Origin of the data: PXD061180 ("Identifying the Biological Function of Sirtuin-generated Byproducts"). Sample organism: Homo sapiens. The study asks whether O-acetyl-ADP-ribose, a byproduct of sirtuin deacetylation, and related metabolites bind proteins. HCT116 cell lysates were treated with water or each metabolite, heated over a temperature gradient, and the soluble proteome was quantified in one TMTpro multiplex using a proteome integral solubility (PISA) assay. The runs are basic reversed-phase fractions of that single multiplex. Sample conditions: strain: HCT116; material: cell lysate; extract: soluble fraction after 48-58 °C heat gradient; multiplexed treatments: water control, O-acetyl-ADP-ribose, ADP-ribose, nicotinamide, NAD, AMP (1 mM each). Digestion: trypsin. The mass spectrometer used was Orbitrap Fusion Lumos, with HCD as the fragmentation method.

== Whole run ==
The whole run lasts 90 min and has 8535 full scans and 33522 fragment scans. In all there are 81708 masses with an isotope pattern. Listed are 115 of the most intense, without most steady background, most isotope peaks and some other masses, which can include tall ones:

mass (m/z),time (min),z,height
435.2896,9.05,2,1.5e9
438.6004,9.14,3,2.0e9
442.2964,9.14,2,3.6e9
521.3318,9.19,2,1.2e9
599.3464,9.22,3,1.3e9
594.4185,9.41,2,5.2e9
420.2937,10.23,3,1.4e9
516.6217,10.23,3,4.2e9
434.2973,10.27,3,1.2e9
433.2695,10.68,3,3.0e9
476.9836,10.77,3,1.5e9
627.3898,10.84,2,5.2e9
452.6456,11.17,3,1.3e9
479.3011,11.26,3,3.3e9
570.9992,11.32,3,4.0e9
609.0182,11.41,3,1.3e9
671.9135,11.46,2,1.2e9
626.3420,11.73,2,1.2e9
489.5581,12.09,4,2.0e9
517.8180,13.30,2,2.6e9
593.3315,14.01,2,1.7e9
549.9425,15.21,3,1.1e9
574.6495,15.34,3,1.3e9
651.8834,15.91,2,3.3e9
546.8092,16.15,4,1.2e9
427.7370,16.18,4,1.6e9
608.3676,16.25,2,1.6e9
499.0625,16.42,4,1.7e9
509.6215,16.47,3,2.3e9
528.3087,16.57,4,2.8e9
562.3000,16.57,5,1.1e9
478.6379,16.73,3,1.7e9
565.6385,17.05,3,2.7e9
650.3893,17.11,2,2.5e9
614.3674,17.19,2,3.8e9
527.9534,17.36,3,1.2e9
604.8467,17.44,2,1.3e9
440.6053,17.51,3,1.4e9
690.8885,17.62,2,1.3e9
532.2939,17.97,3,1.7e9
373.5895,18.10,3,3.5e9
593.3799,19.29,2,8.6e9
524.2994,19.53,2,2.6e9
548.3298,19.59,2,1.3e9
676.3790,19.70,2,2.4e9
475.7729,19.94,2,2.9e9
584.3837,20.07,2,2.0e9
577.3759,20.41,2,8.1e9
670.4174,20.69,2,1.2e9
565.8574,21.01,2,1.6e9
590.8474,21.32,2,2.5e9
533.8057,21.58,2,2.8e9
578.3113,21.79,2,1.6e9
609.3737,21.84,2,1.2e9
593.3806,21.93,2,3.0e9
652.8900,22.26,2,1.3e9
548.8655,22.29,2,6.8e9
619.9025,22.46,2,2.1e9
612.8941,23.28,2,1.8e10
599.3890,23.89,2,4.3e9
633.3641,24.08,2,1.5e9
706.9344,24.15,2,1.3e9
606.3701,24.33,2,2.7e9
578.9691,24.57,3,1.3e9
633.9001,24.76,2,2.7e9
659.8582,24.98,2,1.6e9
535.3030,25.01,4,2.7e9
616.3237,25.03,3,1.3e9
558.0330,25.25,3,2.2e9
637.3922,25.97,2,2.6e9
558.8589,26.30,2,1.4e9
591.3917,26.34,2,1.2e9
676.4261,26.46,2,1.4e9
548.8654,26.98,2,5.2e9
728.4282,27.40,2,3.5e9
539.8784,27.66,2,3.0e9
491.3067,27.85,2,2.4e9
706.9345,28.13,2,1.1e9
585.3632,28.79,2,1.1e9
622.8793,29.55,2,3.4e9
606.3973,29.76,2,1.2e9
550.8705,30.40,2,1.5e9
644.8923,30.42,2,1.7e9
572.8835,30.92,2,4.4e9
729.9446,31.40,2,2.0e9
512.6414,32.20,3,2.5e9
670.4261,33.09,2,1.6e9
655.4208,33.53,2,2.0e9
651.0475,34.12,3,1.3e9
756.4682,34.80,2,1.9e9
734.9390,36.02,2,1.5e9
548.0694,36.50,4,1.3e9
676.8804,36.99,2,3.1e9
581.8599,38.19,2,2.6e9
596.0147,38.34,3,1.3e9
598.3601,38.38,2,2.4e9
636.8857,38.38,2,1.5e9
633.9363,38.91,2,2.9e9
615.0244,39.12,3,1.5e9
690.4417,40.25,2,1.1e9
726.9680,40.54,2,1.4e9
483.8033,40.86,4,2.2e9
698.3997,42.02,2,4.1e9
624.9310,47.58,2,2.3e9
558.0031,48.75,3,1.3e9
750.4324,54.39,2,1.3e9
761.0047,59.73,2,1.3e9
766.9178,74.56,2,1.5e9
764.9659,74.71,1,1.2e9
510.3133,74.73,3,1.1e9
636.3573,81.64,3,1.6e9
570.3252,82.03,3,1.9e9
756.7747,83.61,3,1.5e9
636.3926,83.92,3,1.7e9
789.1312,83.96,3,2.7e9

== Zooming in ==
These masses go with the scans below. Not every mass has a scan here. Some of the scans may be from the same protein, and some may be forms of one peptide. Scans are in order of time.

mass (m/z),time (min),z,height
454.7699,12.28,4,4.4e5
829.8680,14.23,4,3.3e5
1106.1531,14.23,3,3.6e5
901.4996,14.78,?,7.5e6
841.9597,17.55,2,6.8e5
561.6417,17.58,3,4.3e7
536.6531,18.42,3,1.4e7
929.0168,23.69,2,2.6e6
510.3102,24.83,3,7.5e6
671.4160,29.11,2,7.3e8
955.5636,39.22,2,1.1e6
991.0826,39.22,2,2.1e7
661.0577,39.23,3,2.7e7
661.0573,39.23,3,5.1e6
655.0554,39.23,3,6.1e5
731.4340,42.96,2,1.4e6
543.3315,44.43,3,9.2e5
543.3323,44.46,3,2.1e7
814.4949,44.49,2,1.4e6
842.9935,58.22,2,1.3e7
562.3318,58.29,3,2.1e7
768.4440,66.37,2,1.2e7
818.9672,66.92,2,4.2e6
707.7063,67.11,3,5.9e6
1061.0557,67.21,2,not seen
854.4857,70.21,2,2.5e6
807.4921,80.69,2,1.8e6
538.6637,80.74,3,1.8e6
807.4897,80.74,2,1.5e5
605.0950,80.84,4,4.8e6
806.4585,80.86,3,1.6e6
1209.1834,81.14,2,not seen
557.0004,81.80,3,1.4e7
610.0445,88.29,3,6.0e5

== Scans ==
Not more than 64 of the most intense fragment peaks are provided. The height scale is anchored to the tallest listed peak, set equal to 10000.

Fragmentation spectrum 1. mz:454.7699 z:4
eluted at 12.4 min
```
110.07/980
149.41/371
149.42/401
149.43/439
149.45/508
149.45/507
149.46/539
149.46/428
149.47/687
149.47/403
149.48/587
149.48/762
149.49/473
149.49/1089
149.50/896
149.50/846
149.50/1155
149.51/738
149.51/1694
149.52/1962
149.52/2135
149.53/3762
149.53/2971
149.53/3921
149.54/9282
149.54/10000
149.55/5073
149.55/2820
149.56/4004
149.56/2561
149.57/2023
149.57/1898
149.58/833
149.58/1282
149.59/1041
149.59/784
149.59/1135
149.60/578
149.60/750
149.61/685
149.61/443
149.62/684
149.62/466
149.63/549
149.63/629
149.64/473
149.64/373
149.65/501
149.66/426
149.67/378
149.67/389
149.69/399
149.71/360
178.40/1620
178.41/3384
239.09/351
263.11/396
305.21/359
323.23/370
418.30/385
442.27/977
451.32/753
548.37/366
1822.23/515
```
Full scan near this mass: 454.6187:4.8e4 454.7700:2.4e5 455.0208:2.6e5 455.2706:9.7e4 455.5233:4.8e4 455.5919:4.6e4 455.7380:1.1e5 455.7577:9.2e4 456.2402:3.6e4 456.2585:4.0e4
Ranking: not identified

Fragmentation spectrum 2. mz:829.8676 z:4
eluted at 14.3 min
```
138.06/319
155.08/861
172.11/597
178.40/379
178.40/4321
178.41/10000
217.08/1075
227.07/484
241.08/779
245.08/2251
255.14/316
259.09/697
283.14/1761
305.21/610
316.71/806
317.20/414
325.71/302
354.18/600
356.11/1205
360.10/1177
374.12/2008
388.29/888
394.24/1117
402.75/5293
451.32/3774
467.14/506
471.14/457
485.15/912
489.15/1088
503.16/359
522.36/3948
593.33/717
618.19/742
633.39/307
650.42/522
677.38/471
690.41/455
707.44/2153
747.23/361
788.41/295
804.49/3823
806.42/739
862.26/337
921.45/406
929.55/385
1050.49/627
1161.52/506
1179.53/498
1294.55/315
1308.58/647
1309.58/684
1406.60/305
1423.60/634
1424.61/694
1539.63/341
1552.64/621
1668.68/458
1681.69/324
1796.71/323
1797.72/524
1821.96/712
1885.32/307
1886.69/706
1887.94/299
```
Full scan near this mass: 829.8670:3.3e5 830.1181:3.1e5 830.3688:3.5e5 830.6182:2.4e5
Ranking: {"DEDEEDEEDK(+304.21)EEDEEEDVPGQAK(+304.21)": 0.98}
Fragment ions: 155.08 -> int(PG), 217.08 -> a2, 227.07 -> b2-H2O, 241.08 -> int(EE-H2O), 245.08 -> b2, 259.09 -> int(EE), 283.14 -> int(PGQ), 305.21 -> intact tag, 317.20 -> y3-NH3²⁺, 325.71 -> y3²⁺, 354.18 -> int(PGQA), 356.11 -> int(EDE-H2O), 360.10 -> b3, 374.12 -> int(EDE), 394.24 -> y5-NH3²⁺, 402.75 -> y5²⁺, 451.32 -> y1, 471.14 -> b4-H2O, 489.15 -> b4, 503.16 -> int(EDEE), 522.36 -> y2, 618.19 -> b5, 633.39 -> y3-NH3, 650.42 -> y3, 677.38 -> int(EDK(+304.21)), 690.41 -> y4-NH3, 707.44 -> y4, 804.49 -> y5, 806.42 -> int(EEDK(+304.21)), 862.26 -> b7, 1796.71 -> b12, 1797.72 -> b12+i

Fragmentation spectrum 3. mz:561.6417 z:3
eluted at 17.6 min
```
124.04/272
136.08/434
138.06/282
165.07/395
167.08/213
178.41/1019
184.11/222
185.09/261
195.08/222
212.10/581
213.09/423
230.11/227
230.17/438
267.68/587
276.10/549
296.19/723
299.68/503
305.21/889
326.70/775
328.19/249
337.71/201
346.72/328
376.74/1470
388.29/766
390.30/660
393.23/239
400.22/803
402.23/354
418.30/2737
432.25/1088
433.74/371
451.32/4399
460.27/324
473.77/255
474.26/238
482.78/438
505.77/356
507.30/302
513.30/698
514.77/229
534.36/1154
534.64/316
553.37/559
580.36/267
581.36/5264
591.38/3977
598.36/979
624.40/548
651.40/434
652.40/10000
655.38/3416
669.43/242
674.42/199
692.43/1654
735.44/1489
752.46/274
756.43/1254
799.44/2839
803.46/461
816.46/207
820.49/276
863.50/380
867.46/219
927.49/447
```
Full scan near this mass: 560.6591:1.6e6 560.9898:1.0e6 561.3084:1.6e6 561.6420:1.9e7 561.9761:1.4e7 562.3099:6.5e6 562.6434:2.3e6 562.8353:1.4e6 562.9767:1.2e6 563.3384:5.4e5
Ranking: {"(+304.21)-LYAM(+15.99)QTGM(+15.99)K(+304.21)": 0.99}
Fragment ions: 136.08 -> imm Y, 212.10 -> int(QT-H2O), 230.11 -> int(QT), 267.68 -> y2-CH4SO²⁺, 276.10 -> int(M(+15.99)Q), 296.19 -> y3-CH4SO²⁺, 299.68 -> y2²⁺, 305.21 -> intact tag, 328.19 -> y3²⁺, 390.30 -> a1, 418.30 -> b1, 433.74 -> y5-H2O²⁺, 451.32 -> y1, 534.36 -> y2-CH4SO, 553.37 -> a2, 581.36 -> b2, 591.38 -> y3-CH4SO, 598.36 -> y2, 624.40 -> a3, 652.40 -> b3, 655.38 -> y3, 692.43 -> y4-CH4SO, 735.44 -> b4-CH4SO, 756.43 -> y4, 799.44 -> b4, 820.49 -> y5-CH4SO, 863.50 -> b5-CH4SO, 867.46 -> y5-NH3, 927.49 -> b5

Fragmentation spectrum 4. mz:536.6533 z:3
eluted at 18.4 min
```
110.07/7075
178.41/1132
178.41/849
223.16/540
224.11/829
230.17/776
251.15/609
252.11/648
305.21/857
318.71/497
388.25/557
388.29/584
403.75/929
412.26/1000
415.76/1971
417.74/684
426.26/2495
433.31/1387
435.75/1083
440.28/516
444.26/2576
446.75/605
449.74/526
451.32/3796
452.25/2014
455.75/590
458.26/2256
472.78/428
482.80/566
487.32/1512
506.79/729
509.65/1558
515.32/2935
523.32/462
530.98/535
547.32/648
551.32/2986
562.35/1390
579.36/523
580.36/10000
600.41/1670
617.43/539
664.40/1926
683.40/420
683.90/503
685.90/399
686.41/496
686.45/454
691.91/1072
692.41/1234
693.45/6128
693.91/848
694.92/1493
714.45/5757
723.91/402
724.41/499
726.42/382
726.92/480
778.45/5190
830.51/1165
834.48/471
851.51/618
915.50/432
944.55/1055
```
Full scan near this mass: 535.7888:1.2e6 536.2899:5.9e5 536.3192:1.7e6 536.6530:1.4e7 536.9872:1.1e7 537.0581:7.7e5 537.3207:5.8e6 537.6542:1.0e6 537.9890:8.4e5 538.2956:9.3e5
Ranking: {"(+304.21)-M(+15.99)VINHLEK(+304.21)": 0.99}
Fragment ions: 110.07 -> imm H, 223.16 -> int(HL-CO), 224.11 -> int(NH-CO), 251.15 -> int(HL), 252.11 -> int(NH), 305.21 -> intact tag, 415.76 -> y4²⁺, 433.31 -> y1-H2O, 449.74 -> b5-NH3²⁺, 451.32 -> y1, 452.25 -> b1, 458.26 -> b5²⁺, 472.78 -> y5²⁺, 487.32 -> b2-CH4SO, 515.32 -> p-CH4SO³⁺, 523.32 -> a2, 530.98 -> p-NH3³⁺, 551.32 -> b2, 562.35 -> y2-H2O, 580.36 -> y2, 600.41 -> b3-CH4SO, 664.40 -> b3, 693.45 -> y3, 714.45 -> b4-CH4SO, 778.45 -> b4, 830.51 -> y4, 851.51 -> b5-CH4SO, 915.50 -> b5, 944.55 -> y5

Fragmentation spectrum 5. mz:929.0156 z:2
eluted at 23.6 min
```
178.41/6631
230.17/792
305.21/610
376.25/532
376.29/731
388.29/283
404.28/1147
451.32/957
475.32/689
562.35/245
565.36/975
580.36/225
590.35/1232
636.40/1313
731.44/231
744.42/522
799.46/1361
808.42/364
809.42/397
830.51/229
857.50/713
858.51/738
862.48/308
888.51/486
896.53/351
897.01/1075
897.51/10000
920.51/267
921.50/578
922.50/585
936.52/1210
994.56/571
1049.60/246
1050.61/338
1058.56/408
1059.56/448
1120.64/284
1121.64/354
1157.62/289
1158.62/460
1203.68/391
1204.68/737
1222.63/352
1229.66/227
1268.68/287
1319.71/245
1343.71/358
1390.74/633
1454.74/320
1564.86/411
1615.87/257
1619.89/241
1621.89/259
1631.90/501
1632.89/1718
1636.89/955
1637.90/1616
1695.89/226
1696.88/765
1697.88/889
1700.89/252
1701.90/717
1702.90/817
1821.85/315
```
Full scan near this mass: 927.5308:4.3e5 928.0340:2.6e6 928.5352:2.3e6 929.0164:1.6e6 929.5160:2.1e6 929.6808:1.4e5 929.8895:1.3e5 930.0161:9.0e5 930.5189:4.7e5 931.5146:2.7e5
Ranking: {"(+304.21)-VADM(+15.99)ALHYANK(+304.21)": 0.99}
Fragment ions: 305.21 -> intact tag, 376.29 -> a1, 404.28 -> b1, 451.32 -> y1, 475.32 -> b2, 562.35 -> a3, 565.36 -> y2, 590.35 -> b3, 636.40 -> y3, 744.42 -> b5-CH4SO, 799.46 -> y4, 808.42 -> b5, 857.50 -> b6-CH4SO, 858.51 -> b6-CH4SO+i, 897.01 -> p-CH4SO²⁺, 920.51 -> p-NH3²⁺, 921.50 -> b6, 922.50 -> b6+i, 936.52 -> y5, 994.56 -> b7-CH4SO, 1049.60 -> y6, 1058.56 -> b7, 1059.56 -> b7+i, 1120.64 -> y7, 1121.64 -> y7+i, 1157.62 -> b8-CH4SO, 1203.68 -> y8-CH4SO

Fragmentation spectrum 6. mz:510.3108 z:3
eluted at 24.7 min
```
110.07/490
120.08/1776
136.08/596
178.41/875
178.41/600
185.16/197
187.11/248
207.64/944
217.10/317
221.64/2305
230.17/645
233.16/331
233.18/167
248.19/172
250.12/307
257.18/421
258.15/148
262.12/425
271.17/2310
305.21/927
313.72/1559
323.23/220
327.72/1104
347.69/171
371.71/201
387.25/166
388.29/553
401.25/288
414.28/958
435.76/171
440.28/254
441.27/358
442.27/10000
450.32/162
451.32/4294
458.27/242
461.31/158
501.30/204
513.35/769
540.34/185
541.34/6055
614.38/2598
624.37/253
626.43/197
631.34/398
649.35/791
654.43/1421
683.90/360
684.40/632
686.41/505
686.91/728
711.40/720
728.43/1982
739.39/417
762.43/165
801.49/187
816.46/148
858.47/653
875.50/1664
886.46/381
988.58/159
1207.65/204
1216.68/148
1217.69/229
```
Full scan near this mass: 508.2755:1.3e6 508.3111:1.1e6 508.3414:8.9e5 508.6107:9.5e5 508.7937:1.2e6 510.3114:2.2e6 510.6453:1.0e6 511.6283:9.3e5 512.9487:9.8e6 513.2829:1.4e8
Ranking: {"(+304.21)-HVIFNYK(+304.21)": 0.99}
Fragment ions: 110.07 -> imm H, 120.08 -> imm F, 136.08 -> imm Y, 221.64 -> b1²⁺, 262.12 -> int(FN), 271.17 -> b2²⁺, 305.21 -> intact tag, 327.72 -> b3²⁺, 401.25 -> b4²⁺, 414.28 -> a1, 442.27 -> b1, 451.32 -> y1, 458.27 -> b5²⁺, 513.35 -> a2, 541.34 -> b2, 614.38 -> y2, 626.43 -> a3, 654.43 -> b3, 711.40 -> y3-NH3, 728.43 -> y3, 801.49 -> b4, 858.47 -> y4-NH3, 875.50 -> y4, 988.58 -> y5

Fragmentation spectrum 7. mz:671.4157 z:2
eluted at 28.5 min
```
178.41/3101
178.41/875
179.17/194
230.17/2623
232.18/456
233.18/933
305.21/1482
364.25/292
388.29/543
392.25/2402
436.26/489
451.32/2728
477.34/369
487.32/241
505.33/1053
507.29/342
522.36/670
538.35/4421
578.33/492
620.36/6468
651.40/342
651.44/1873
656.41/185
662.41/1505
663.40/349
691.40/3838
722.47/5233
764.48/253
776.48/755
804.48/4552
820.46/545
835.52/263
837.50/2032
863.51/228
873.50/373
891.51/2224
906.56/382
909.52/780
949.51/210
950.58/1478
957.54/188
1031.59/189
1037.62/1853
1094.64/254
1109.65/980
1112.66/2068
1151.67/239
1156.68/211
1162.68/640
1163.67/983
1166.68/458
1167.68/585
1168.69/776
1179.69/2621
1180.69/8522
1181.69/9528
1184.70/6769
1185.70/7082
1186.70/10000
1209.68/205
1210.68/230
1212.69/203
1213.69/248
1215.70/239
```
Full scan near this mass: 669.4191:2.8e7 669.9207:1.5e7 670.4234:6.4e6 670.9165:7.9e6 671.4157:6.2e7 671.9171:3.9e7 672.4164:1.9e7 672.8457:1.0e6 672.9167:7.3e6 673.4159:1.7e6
Ranking: {"(+304.21)-SLDALSK(+304.21)": 0.99}
Fragment ions: 305.21 -> intact tag, 364.25 -> a1, 392.25 -> b1, 451.32 -> y1, 477.34 -> a2, 487.32 -> b2-H2O, 505.33 -> b2, 538.35 -> y2, 620.36 -> b3, 651.44 -> y3, 662.41 -> p-H2O²⁺, 663.40 -> a4, 691.40 -> b4, 722.47 -> y4, 776.48 -> a5, 804.48 -> b5, 837.50 -> y5, 863.51 -> a6, 873.50 -> b6-H2O, 891.51 -> b6, 950.58 -> y6

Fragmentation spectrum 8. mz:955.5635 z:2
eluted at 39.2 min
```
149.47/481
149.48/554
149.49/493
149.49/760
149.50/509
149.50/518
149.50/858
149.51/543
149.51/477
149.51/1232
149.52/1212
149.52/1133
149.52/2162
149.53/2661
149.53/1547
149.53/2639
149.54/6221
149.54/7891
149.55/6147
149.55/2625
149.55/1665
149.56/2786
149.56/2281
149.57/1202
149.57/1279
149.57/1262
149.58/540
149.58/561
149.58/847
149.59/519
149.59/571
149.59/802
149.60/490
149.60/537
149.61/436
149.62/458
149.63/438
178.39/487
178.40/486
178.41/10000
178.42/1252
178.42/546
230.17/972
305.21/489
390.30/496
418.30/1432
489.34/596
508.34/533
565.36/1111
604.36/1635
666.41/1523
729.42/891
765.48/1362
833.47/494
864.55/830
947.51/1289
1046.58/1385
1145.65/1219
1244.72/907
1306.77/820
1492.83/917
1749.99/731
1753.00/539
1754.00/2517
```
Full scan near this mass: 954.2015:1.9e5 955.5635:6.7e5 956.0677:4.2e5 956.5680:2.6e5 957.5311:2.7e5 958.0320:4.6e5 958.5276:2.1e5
Ranking: {"(+304.21)-IADTGANVVVTGGK(+304.21)": 0.99}
Fragment ions: 305.21 -> intact tag, 390.30 -> a1, 418.30 -> b1, 489.34 -> b2, 508.34 -> y2, 565.36 -> y3, 604.36 -> b3, 666.41 -> y4, 765.48 -> y5, 833.47 -> b6, 864.55 -> y6, 947.51 -> b7, 1046.58 -> b8, 1145.65 -> b9, 1244.72 -> b10, 1306.77 -> y11, 1492.83 -> y13

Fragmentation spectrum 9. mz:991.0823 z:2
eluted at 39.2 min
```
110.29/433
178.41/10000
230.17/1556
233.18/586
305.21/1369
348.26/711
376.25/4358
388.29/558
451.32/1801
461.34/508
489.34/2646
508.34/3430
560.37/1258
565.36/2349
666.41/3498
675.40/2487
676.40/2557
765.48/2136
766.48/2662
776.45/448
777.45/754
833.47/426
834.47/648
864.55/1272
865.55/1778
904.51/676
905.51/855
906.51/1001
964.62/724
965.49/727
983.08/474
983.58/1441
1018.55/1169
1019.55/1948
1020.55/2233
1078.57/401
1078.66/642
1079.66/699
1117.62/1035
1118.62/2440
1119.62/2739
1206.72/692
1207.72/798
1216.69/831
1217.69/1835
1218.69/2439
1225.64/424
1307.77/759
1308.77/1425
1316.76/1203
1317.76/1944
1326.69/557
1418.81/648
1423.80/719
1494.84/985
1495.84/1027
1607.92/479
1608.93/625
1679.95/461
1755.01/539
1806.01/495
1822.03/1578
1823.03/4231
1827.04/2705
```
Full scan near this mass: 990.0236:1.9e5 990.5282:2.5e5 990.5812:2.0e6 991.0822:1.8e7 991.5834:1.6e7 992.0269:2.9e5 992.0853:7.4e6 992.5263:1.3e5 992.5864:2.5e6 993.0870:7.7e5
Compared with scan 8, the neutral mass is about 71.04 Da heavier. The two peak together, so the shorter may have broken off the longer in the ion source. Recurring here: that scan's y2, y3, y4, y5 and y6. Moved by the same mass: scan 8's b1 to 489.34 (b2 here), b2 to 560.37 (b3 here), b3 to 675.40 (b4 here), b6 to 904.51 (b7 here), b7 to 1018.55 (b8 here).
Ranking: {"(+304.21)-AIADTGANVVVTGGK(+304.21)": 0.99}
Fragment ions: 305.21 -> intact tag, 348.26 -> a1, 376.25 -> b1, 451.32 -> y1, 461.34 -> a2, 489.34 -> b2, 508.34 -> y2, 560.37 -> b3, 565.36 -> y3, 666.41 -> y4, 675.40 -> b4, 765.48 -> y5, 776.45 -> b5, 833.47 -> b6, 864.55 -> y6, 904.51 -> b7, 1018.55 -> b8, 1117.62 -> b9, 1216.69 -> b10

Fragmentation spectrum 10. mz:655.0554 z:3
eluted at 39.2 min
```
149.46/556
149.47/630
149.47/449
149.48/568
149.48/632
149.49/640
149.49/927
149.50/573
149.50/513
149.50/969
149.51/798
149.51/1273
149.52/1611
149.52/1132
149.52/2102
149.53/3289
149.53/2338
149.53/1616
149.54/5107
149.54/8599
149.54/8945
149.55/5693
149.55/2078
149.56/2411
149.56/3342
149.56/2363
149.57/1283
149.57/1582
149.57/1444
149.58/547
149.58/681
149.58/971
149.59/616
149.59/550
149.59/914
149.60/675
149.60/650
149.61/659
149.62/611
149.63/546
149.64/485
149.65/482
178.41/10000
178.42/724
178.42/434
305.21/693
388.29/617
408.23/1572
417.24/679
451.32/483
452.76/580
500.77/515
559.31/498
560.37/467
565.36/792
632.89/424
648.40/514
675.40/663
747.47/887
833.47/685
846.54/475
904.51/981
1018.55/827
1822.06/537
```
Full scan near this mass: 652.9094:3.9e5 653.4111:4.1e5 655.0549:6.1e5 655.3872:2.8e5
Ranking: {"(+304.21)-AIADTGANVVVT(-18.01)GGK(+304.21)": 0.40}
Fragment ions: 305.21 -> intact tag, 451.32 -> y1, 560.37 -> b3, 565.36 -> y3, 648.40 -> y4, 675.40 -> b4, 747.47 -> y5, 833.47 -> b6, 846.54 -> y6, 904.51 -> b7, 1018.55 -> b8

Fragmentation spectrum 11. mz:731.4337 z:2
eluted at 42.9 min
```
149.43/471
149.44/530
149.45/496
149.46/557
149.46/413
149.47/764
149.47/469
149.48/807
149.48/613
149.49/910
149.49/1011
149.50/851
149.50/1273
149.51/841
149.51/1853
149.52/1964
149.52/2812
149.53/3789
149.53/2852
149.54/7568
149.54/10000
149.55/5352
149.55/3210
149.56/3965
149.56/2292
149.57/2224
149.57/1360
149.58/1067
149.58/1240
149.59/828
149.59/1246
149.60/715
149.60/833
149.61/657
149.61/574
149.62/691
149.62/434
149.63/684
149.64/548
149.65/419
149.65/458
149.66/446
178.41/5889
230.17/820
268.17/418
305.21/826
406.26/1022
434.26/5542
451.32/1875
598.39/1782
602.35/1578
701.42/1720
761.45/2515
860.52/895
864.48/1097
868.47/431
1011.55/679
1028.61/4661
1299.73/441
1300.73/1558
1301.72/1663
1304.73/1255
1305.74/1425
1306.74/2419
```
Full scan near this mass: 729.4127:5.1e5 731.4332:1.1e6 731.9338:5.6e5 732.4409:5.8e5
Ranking: {"(+304.21)-EPAVYFK(+304.21)": 0.95}
Fragment ions: 268.17 -> int(PAV), 305.21 -> intact tag, 406.26 -> a1, 434.26 -> b1, 451.32 -> y1, 598.39 -> y2, 602.35 -> b3, 701.42 -> b4, 761.45 -> y3, 860.52 -> y4, 864.48 -> b5, 1011.55 -> b6, 1028.61 -> y6

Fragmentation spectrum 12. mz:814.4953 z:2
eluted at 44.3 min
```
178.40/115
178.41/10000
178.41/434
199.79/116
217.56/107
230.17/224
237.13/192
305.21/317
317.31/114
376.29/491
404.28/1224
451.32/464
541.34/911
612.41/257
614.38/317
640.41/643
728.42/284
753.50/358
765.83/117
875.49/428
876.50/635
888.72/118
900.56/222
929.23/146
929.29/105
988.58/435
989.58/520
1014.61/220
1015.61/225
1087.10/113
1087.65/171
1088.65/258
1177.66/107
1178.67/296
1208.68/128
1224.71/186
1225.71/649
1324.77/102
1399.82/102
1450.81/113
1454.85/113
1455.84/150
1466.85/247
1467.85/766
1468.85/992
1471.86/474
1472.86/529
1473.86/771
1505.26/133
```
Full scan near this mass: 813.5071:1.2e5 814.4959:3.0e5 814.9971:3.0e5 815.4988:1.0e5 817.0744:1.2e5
Compared with scan 6, this peptide measures about 99.07 Da heavier. Shared peaks include scan 6's y1, y2, y3, y4 and y5. Shifted by that mass: scan 6's b1 to 541.34 (b2 here), b2 to 640.41 (b3 here), b3 to 753.50 (b4 here), b4 to 900.56 (b5 here).
Ranking: {"(+304.21)-VHVIFNYK(+304.21)": 0.99}
Fragment ions: 305.21 -> intact tag, 376.29 -> a1, 404.28 -> b1, 451.32 -> y1, 541.34 -> b2, 612.41 -> a3, 614.38 -> y2, 640.41 -> b3, 728.42 -> y3, 753.50 -> b4, 875.49 -> y4, 900.56 -> b5, 988.58 -> y5, 989.58 -> y5+i, 1014.61 -> b6, 1015.61 -> b6+i, 1087.65 -> y6, 1177.66 -> b7, 1224.71 -> y7

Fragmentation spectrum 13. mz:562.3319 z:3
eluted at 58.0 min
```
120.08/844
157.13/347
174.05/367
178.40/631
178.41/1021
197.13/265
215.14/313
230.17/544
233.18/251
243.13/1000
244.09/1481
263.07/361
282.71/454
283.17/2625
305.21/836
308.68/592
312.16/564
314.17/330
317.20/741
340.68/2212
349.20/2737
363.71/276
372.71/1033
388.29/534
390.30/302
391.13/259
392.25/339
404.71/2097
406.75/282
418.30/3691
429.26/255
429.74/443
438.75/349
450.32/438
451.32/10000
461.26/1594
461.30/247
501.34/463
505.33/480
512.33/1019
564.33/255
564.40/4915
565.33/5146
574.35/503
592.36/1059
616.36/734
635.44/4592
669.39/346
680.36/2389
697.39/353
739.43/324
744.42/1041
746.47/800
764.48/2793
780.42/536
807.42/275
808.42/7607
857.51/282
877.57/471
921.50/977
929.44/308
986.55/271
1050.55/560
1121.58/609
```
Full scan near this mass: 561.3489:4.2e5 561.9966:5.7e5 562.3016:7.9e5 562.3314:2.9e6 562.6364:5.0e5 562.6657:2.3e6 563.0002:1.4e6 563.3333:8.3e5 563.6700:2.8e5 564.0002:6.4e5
Ranking: {"(+304.21)-LM(+15.99)DQLEALK(+304.21)": 0.99}
Fragment ions: 215.14 -> int(LE-CO), 243.13 -> int(LE), 244.09 -> int(DQ), 263.07 -> int(M(+15.99)D), 282.71 -> y2²⁺, 305.21 -> intact tag, 314.17 -> int(LEA), 390.30 -> a1, 391.13 -> int(M(+15.99)DQ), 418.30 -> b1, 451.32 -> y1, 501.34 -> b2-CH4SO, 564.40 -> y2, 565.33 -> b2, 616.36 -> b3-CH4SO, 635.44 -> y3, 680.36 -> b3, 744.42 -> b4-CH4SO, 746.47 -> y4-H2O, 764.48 -> y4, 780.42 -> a4, 808.42 -> b4, 857.51 -> b5-CH4SO, 877.57 -> y5, 921.50 -> b5, 986.55 -> b6-CH4SO, 1050.55 -> b6, 1121.58 -> b7

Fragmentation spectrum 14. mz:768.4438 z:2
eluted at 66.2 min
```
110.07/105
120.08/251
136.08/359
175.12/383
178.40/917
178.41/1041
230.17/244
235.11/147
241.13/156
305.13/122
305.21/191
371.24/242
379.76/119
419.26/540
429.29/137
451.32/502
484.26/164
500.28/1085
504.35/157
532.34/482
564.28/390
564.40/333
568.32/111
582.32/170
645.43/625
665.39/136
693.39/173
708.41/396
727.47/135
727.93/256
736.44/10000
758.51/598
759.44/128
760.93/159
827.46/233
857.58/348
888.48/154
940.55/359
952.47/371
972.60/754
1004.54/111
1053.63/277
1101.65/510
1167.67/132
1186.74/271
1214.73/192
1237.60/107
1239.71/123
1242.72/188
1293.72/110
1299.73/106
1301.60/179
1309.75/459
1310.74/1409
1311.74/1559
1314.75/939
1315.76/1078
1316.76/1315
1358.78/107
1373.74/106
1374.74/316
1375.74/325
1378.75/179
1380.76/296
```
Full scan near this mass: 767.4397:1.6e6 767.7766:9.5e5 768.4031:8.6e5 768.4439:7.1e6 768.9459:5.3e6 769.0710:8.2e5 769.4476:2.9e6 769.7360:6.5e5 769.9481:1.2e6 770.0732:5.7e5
Ranking: {"(+304.21)-NILLVDEIM(+15.99)R": 0.99}
Fragment ions: 175.12 -> y1, 305.13 -> y2-NH3, 305.21 -> intact tag, 371.24 -> y3-CH4SO, 419.26 -> b1, 500.28 -> y4-CH4SO, 504.35 -> a2, 532.34 -> b2, 564.28 -> y4, 645.43 -> b3, 736.44 -> p-CH4SO²⁺, 758.51 -> b4, 759.44 -> p-H2O²⁺, 827.46 -> y7-CH4SO, 857.58 -> b5, 940.55 -> y8-CH4SO, 972.60 -> b6, 1004.54 -> y8, 1053.63 -> y9-CH4SO, 1101.65 -> b7, 1186.74 -> a8, 1214.73 -> b8

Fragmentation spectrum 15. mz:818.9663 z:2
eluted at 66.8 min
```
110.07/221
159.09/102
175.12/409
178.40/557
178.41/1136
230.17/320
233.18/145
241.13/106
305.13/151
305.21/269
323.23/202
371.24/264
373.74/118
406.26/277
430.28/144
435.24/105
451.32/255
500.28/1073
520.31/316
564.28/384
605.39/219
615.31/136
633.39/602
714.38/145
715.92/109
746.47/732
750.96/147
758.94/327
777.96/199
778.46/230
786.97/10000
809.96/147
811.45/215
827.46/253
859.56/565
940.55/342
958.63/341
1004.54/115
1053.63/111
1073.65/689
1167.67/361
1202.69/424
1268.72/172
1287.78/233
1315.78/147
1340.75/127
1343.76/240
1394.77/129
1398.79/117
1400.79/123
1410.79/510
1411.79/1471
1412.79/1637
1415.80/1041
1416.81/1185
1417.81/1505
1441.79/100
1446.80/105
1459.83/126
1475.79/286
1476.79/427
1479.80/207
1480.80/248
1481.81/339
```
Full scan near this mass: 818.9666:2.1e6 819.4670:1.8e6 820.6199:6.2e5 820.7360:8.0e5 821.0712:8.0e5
Compared with scan 14, the neutral mass is about 101.05 Da heavier. Recurring here: that scan's y1, y4 and y8. Moved by the same mass: that scan's b1 to 520.31 (b2 here), b2 to 633.39 (b3 here), b3 to 746.47 (b4 here), b4 to 859.56 (b5 here), b5 to 958.63 (b6 here).
Ranking: {"(+304.21)-TNILLVDEIM(+15.99)R": 0.99}
Fragment ions: 175.12 -> y1, 305.13 -> y2-NH3, 305.21 -> intact tag, 371.24 -> y3-CH4SO, 406.26 -> b1, 435.24 -> y3, 500.28 -> y4-CH4SO, 520.31 -> b2, 564.28 -> y4, 605.39 -> a3, 615.31 -> y5-CH4SO, 633.39 -> b3, 714.38 -> y6-CH4SO, 746.47 -> b4, 786.97 -> p-CH4SO²⁺, 809.96 -> p-H2O²⁺, 827.46 -> y7-CH4SO, 859.56 -> b5, 940.55 -> y8-CH4SO, 958.63 -> b6, 1004.54 -> y8, 1053.63 -> y9-CH4SO, 1073.65 -> b7, 1167.67 -> y10-CH4SO, 1202.69 -> b8, 1287.78 -> a9, 1315.78 -> b9

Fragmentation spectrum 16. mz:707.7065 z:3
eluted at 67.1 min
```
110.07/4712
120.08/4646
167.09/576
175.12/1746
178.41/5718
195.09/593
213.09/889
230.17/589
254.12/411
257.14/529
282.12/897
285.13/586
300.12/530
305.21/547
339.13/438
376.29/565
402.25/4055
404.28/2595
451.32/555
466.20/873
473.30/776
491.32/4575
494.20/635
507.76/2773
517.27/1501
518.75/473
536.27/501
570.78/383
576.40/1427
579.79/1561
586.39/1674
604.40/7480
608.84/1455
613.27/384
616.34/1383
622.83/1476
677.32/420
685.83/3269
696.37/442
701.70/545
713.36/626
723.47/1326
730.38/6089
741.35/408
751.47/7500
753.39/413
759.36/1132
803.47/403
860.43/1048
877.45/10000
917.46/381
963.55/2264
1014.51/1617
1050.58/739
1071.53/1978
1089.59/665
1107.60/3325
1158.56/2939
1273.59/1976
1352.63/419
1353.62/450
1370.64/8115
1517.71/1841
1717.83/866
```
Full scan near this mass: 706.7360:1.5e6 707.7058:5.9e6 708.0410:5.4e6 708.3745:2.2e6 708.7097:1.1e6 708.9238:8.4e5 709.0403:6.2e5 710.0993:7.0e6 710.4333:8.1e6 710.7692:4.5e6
Ranking: {"(+304.21)-VSIFPDSGHFNVDNIR": 0.99}
Fragment ions: 110.07 -> imm H, 120.08 -> imm F, 167.09 -> int(GH-CO), 175.12 -> y1, 195.09 -> int(GH), 213.09 -> int(PD), 257.14 -> int(HF-CO), 282.12 -> int(SGH), 285.13 -> int(HF), 300.12 -> int(PDS), 305.21 -> intact tag, 376.29 -> a1, 402.25 -> y3, 404.28 -> b1, 473.30 -> b2-H2O, 491.32 -> b2, 494.20 -> int(PDSGH), 507.76 -> y8²⁺, 517.27 -> y4, 536.27 -> y9²⁺, 570.78 -> y10-H2O²⁺, 576.40 -> a3, 579.79 -> y10²⁺, 586.39 -> b3-H2O, 604.40 -> b3, 616.34 -> y5, 622.83 -> b9²⁺, 677.32 -> y12-NH3²⁺, 685.83 -> y12²⁺, 696.37 -> b10²⁺, 701.70 -> p-H2O³⁺, 713.36 -> y6-NH3, 723.47 -> a4, 730.38 -> y6, 751.47 -> b4, 753.39 -> b11²⁺, 759.36 -> y13²⁺, 860.43 -> b13²⁺, 877.45 -> y7, 917.46 -> b14²⁺, 963.55 -> b6, 1014.51 -> y8, 1050.58 -> b7, 1071.53 -> y9, 1089.59 -> b8-H2O, 1107.60 -> b8, 1158.56 -> y10, 1273.59 -> y11, 1352.63 -> y12-H2O, 1353.62 -> y12-NH3, 1370.64 -> y12, 1517.71 -> y13, 1717.83 -> y15

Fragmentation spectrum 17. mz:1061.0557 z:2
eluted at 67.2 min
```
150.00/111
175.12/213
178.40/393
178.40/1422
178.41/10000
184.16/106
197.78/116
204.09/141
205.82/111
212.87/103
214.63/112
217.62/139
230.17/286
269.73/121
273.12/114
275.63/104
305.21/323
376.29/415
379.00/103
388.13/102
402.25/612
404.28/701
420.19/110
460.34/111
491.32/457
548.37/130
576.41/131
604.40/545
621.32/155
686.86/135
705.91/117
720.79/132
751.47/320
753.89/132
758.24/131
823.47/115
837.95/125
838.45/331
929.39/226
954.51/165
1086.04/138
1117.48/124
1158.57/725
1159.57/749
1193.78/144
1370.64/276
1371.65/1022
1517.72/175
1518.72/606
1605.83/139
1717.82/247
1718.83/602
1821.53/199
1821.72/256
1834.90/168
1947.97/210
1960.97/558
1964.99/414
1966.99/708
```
The same neutral mass as scan 16, in a different charge state and at about the same time. Shared peaks include scan 16's b3, b4, y1, y3, y10, y12, y13 and y15.
Ranking: {"(+304.21)-VSIFPDSGHFNVDNIR": 0.85}
Fragment ions: 175.12 -> y1, 305.21 -> intact tag, 376.29 -> a1, 402.25 -> y3, 404.28 -> b1, 491.32 -> b2, 576.41 -> a3, 604.40 -> b3, 751.47 -> b4, 1158.57 -> y10, 1159.57 -> y10+i, 1370.64 -> y12, 1517.72 -> y13, 1717.82 -> y15

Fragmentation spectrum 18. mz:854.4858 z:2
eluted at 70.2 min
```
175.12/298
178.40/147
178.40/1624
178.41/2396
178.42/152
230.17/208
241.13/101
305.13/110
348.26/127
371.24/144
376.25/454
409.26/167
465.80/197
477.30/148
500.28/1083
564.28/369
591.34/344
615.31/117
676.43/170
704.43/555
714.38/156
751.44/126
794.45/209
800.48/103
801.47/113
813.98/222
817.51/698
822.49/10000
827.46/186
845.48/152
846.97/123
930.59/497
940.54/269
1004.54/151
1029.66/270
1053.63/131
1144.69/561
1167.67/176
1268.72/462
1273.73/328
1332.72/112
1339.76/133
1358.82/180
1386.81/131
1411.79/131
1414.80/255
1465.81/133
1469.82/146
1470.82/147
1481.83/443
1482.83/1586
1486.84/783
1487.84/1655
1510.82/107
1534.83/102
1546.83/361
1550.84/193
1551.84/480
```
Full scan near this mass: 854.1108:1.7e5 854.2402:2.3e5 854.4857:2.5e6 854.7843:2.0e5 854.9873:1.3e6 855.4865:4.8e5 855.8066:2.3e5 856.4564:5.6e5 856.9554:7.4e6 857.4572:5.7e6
Against scan 15, the neutral mass is about 71.04 Da heavier. Recurring here: that scan's y1, y4 and y8. Shifted by that mass: that scan's b1 to 477.30 (b2 here), b2 to 591.34 (b3 here), b3 to 704.43 (b4 here), b4 to 817.51 (b5 here), b5 to 930.59 (b6 here).
Ranking: {"(+304.21)-ATNILLVDEIM(+15.99)R": 0.99}
Fragment ions: 175.12 -> y1, 305.13 -> y2-NH3, 348.26 -> a1, 371.24 -> y3-CH4SO, 376.25 -> b1, 477.30 -> b2, 500.28 -> y4-CH4SO, 564.28 -> y4, 591.34 -> b3, 615.31 -> y5-CH4SO, 676.43 -> a4, 704.43 -> b4, 714.38 -> y6-CH4SO, 800.48 -> b5-NH3, 817.51 -> b5, 822.49 -> p-CH4SO²⁺, 827.46 -> y7-CH4SO, 845.48 -> p-H2O²⁺, 930.59 -> b6, 940.54 -> y8-CH4SO, 1004.54 -> y8, 1029.66 -> b7, 1053.63 -> y9-CH4SO, 1144.69 -> b8, 1167.67 -> y10-CH4SO, 1268.72 -> y11-CH4SO, 1273.73 -> b9, 1332.72 -> y11, 1358.82 -> a10, 1386.81 -> b10

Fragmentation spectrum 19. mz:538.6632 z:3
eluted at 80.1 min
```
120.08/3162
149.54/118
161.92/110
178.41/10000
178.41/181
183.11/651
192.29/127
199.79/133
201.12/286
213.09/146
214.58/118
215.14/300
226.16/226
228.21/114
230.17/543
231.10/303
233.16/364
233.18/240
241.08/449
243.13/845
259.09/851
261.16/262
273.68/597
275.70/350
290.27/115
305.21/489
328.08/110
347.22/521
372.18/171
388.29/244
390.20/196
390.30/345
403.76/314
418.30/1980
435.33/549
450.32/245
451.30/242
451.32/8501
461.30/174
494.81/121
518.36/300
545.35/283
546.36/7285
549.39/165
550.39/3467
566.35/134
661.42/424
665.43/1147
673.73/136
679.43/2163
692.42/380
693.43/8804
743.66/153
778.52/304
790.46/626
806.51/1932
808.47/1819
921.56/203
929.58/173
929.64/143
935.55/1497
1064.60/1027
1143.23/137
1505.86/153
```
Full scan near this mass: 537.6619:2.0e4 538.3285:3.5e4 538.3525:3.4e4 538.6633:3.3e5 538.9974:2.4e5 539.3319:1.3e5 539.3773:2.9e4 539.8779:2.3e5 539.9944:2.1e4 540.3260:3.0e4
Ranking: {"(+304.21)-LQFLEEVK(+304.21)": 0.99}
Fragment ions: 120.08 -> imm F, 215.14 -> int(LE-CO), 226.16 -> y1²⁺, 231.10 -> int(EE-CO), 233.16 -> int(FL-CO), 241.08 -> int(EE-H2O), 243.13 -> int(LE), 259.09 -> int(EE), 261.16 -> int(FL), 275.70 -> y2²⁺, 305.21 -> intact tag, 372.18 -> int(LEE), 390.20 -> int(FLE), 390.30 -> a1, 418.30 -> b1, 451.32 -> y1, 518.36 -> a2, 546.36 -> b2, 550.39 -> y2, 661.42 -> y3-H2O, 665.43 -> a3, 679.43 -> y3, 693.43 -> b3, 778.52 -> a4, 790.46 -> y4-H2O, 806.51 -> b4, 808.47 -> y4, 921.56 -> y5, 935.55 -> b5, 1064.60 -> b6

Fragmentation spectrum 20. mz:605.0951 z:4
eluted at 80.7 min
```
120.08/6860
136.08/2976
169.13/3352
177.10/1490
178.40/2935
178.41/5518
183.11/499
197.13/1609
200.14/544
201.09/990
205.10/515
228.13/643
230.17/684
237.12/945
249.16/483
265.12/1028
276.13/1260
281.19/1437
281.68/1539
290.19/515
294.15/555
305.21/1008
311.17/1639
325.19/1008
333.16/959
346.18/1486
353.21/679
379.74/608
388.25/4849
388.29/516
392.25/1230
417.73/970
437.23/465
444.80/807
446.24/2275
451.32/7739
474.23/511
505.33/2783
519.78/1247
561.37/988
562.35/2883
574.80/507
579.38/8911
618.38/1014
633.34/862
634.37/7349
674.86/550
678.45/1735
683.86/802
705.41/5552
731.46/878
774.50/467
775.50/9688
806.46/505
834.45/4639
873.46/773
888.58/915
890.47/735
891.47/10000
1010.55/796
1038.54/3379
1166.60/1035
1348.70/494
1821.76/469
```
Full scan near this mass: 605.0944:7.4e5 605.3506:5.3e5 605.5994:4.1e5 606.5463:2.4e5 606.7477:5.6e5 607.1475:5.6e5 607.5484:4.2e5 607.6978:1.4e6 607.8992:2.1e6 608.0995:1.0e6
Ranking: {"(+304.21)-SLEAEGFQVTYLPVQK(+304.21)": 0.99}
Fragment ions: 120.08 -> imm F, 136.08 -> imm Y, 169.13 -> int(PV-CO), 177.10 -> int(GF-CO), 197.13 -> int(PV), 200.14 -> int(QV-CO), 201.09 -> int(EA), 205.10 -> int(GF), 228.13 -> int(QV), 237.12 -> int(TY-CO), 265.12 -> int(TY), 276.13 -> int(FQ), 281.68 -> y2-NH3²⁺, 290.19 -> y2²⁺, 305.21 -> intact tag, 325.19 -> int(PVQ), 333.16 -> int(GFQ), 379.74 -> y4-NH3²⁺, 388.25 -> y4²⁺, 392.25 -> b1, 444.80 -> y5²⁺, 451.32 -> y1, 505.33 -> b2, 561.37 -> y2-H2O, 562.35 -> y2-NH3, 579.38 -> y2, 634.37 -> b3, 678.45 -> y3, 705.41 -> b4, 775.50 -> y4, 806.46 -> p³⁺, 834.45 -> b5, 873.46 -> b6-H2O, 888.58 -> y5, 891.47 -> b6, 1010.55 -> a7, 1038.54 -> b7, 1166.60 -> b8, 1348.70 -> b10-H2O

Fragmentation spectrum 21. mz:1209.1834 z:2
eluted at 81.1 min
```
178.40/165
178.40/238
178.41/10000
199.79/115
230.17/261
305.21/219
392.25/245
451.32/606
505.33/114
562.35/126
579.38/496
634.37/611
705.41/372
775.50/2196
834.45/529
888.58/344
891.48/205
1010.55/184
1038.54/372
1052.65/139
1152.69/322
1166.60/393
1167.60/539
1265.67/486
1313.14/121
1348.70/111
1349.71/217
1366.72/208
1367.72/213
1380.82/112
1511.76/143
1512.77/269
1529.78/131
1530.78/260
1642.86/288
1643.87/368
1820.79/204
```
The same neutral mass as scan 20, in a different charge state and at about the same time. The peaks in common include scan 20's b5, b6, b7, b8, y1, y2, y4 and y5.
Ranking: {"(+304.21)-SLEAEGFQVTYLPVQK(+304.21)": 0.99}
Fragment ions: 305.21 -> intact tag, 392.25 -> b1, 451.32 -> y1, 505.33 -> b2, 562.35 -> y2-NH3, 579.38 -> y2, 634.37 -> b3, 705.41 -> b4, 775.50 -> y4, 834.45 -> b5, 888.58 -> y5, 891.48 -> b6, 1010.55 -> a7, 1038.54 -> b7, 1152.69 -> y7, 1166.60 -> b8, 1167.60 -> b8+i, 1265.67 -> b9, 1348.70 -> b10-H2O, 1366.72 -> b10, 1367.72 -> b10+i, 1511.76 -> b11-H2O, 1529.78 -> b11, 1642.86 -> b12, 1643.87 -> b12+i

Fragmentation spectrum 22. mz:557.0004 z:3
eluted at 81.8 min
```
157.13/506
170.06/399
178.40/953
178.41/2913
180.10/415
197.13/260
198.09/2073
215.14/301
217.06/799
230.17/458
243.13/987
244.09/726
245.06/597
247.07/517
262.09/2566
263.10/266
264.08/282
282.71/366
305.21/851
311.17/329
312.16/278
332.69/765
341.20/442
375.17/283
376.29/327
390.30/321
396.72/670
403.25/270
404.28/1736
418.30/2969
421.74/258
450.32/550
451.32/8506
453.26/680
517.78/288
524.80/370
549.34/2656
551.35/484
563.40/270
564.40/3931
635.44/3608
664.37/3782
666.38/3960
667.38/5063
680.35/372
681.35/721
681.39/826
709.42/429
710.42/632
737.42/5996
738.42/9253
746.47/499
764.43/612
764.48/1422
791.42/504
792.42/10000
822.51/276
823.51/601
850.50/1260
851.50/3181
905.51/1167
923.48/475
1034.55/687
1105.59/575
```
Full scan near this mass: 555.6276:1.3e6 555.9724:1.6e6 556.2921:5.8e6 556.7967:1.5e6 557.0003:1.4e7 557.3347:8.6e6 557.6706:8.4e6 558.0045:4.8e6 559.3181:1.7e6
Relative to scan 13, this peptide measures about 15.99 Da lighter. Recurring here: that scan's b1, y1, y2, y2²⁺, y3 and y4. Moved by the same mass: scan 13's b2 to 549.34, b3 to 664.37, b4 to 792.42, b5 to 905.51, b6 to 1034.55.
Ranking: {"(+304.21)-LMDQLEALK(+304.21)": 0.99}
Fragment ions: 215.14 -> int(LE-CO), 243.13 -> int(LE), 244.09 -> int(DQ), 247.07 -> int(MD), 282.71 -> y2²⁺, 305.21 -> intact tag, 390.30 -> a1, 418.30 -> b1, 451.32 -> y1, 549.34 -> b2, 564.40 -> y2, 635.44 -> y3, 664.37 -> b3, 746.47 -> y4-H2O, 764.43 -> a4, 764.48 -> y4, 792.42 -> b4, 905.51 -> b5, 1034.55 -> b6, 1105.59 -> b7

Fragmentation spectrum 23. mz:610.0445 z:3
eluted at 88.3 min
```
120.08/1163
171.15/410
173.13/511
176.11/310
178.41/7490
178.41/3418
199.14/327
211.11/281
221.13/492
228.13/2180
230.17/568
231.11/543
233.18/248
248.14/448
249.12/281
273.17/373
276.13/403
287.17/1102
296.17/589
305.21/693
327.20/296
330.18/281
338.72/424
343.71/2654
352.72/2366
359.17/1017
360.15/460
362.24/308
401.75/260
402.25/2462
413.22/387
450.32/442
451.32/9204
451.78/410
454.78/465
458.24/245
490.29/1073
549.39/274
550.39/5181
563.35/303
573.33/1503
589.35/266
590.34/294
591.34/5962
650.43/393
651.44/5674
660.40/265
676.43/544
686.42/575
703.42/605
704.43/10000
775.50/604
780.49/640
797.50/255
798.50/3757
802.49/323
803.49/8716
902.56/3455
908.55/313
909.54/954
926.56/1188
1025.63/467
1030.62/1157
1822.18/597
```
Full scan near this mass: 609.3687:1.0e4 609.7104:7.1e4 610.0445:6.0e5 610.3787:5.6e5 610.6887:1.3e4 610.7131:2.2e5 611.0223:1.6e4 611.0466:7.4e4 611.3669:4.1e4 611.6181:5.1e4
Ranking: {"(+304.21)-GQTLVVQFTVK(+304.21)": 0.99}
Fragment ions: 120.08 -> imm F, 171.15 -> int(VV-CO), 199.14 -> int(VV), 221.13 -> int(FT-CO), 228.13 -> int(VQ), 231.11 -> int(FT-H2O), 248.14 -> int(QF-CO), 249.12 -> int(FT), 276.13 -> int(QF), 305.21 -> intact tag, 327.20 -> int(VVQ), 362.24 -> b1, 451.32 -> y1, 454.78 -> y5-H2O²⁺, 490.29 -> b2, 550.39 -> y2, 563.35 -> a3, 573.33 -> b3-H2O, 591.34 -> b3, 651.44 -> y3, 676.43 -> a4, 686.42 -> b4-H2O, 704.43 -> b4, 775.50 -> a5, 780.49 -> y4-H2O, 798.50 -> y4, 803.49 -> b5, 902.56 -> b6, 908.55 -> y5-H2O, 909.54 -> y5-NH3, 926.56 -> y5, 1025.63 -> y6, 1030.62 -> b7

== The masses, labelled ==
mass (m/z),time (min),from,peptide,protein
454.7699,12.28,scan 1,unassigned,-
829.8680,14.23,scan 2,DEDEEDEEDK(+304.21)EEDEEEDVPGQAK(+304.21),CALR
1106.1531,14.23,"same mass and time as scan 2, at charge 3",DEDEEDEEDK(+304.21)EEDEEEDVPGQAK(+304.21),CALR
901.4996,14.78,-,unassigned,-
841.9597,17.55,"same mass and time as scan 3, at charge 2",(+304.21)-LYAM(+15.99)QTGM(+15.99)K(+304.21),VTA1
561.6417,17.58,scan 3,(+304.21)-LYAM(+15.99)QTGM(+15.99)K(+304.21),VTA1
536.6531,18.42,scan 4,(+304.21)-M(+15.99)VINHLEK(+304.21),CCT8
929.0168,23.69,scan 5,(+304.21)-VADM(+15.99)ALHYANK(+304.21),CCT8
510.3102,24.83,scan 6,(+304.21)-HVIFNYK(+304.21),CALR
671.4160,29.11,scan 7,(+304.21)-SLDALSK(+304.21),CCT6A
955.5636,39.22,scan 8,(+304.21)-IADTGANVVVTGGK(+304.21),CCT8
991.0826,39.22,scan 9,(+304.21)-AIADTGANVVVTGGK(+304.21),CCT8
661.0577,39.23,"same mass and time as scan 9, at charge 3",(+304.21)-AIADTGANVVVTGGK(+304.21),CCT8
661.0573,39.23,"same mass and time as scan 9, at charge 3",(+304.21)-AIADTGANVVVTGGK(+304.21),CCT8
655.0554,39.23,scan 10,(+304.21)-AIADTGANVVVT(-18.01)GGK(+304.21) (only a guess),"CCT8, if the peptide is right"
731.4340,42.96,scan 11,(+304.21)-EPAVYFK(+304.21),CALR
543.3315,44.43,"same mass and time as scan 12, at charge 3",(+304.21)-VHVIFNYK(+304.21),CALR
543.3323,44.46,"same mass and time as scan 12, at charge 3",(+304.21)-VHVIFNYK(+304.21),CALR
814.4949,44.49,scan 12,(+304.21)-VHVIFNYK(+304.21),CALR
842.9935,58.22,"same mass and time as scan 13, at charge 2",(+304.21)-LM(+15.99)DQLEALK(+304.21),VTA1
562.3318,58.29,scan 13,(+304.21)-LM(+15.99)DQLEALK(+304.21),VTA1
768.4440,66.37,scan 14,(+304.21)-NILLVDEIM(+15.99)R,CCT6A (or a close relative)
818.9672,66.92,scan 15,(+304.21)-TNILLVDEIM(+15.99)R,CCT6A (or a close relative)
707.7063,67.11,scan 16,(+304.21)-VSIFPDSGHFNVDNIR,CCT8
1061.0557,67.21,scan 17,(+304.21)-VSIFPDSGHFNVDNIR,CCT8
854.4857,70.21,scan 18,(+304.21)-ATNILLVDEIM(+15.99)R,CCT6A (or a close relative)
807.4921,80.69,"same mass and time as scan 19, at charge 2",(+304.21)-LQFLEEVK(+304.21),CCT6A
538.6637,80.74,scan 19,(+304.21)-LQFLEEVK(+304.21),CCT6A
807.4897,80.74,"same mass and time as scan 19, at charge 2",(+304.21)-LQFLEEVK(+304.21),CCT6A
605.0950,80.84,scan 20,(+304.21)-SLEAEGFQVTYLPVQK(+304.21),NFS1
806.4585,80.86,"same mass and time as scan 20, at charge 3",(+304.21)-SLEAEGFQVTYLPVQK(+304.21),NFS1
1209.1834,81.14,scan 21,(+304.21)-SLEAEGFQVTYLPVQK(+304.21),NFS1
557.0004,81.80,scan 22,(+304.21)-LMDQLEALK(+304.21),VTA1
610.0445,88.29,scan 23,(+304.21)-GQTLVVQFTVK(+304.21),CALR

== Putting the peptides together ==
- Scans 2, 6, 11, 12 and 23: 5 peptides of Calreticulin (CALR, P27797). These scans cover residues 18-24, 88-98, 144-151 and 392-414 of its 417 residues.
- Scans 3, 13 and 22: 2 peptides of Vacuolar protein sorting-associated protein VTA1 homolog (VTA1, Q9NP79). These scans cover residues 40-48 and 63-71 of its 307 residues.
- Scans 4, 5, 8, 9, 16 and 17: 5 peptides of T-complex protein 1 subunit theta (CCT8, P50990). These scans cover residues 55-62, 188-203 and 282-307 of its 548 residues. Scan 10 may belong here too.
- Scans 7, 14, 15, 18 and 19: 5 peptides of T-complex protein 1 subunit zeta (CCT6A, P40227). These scans cover residues 131-138, 301-307 and 512-523 of its 531 residues. 3 of the peptides could also come from a close relative.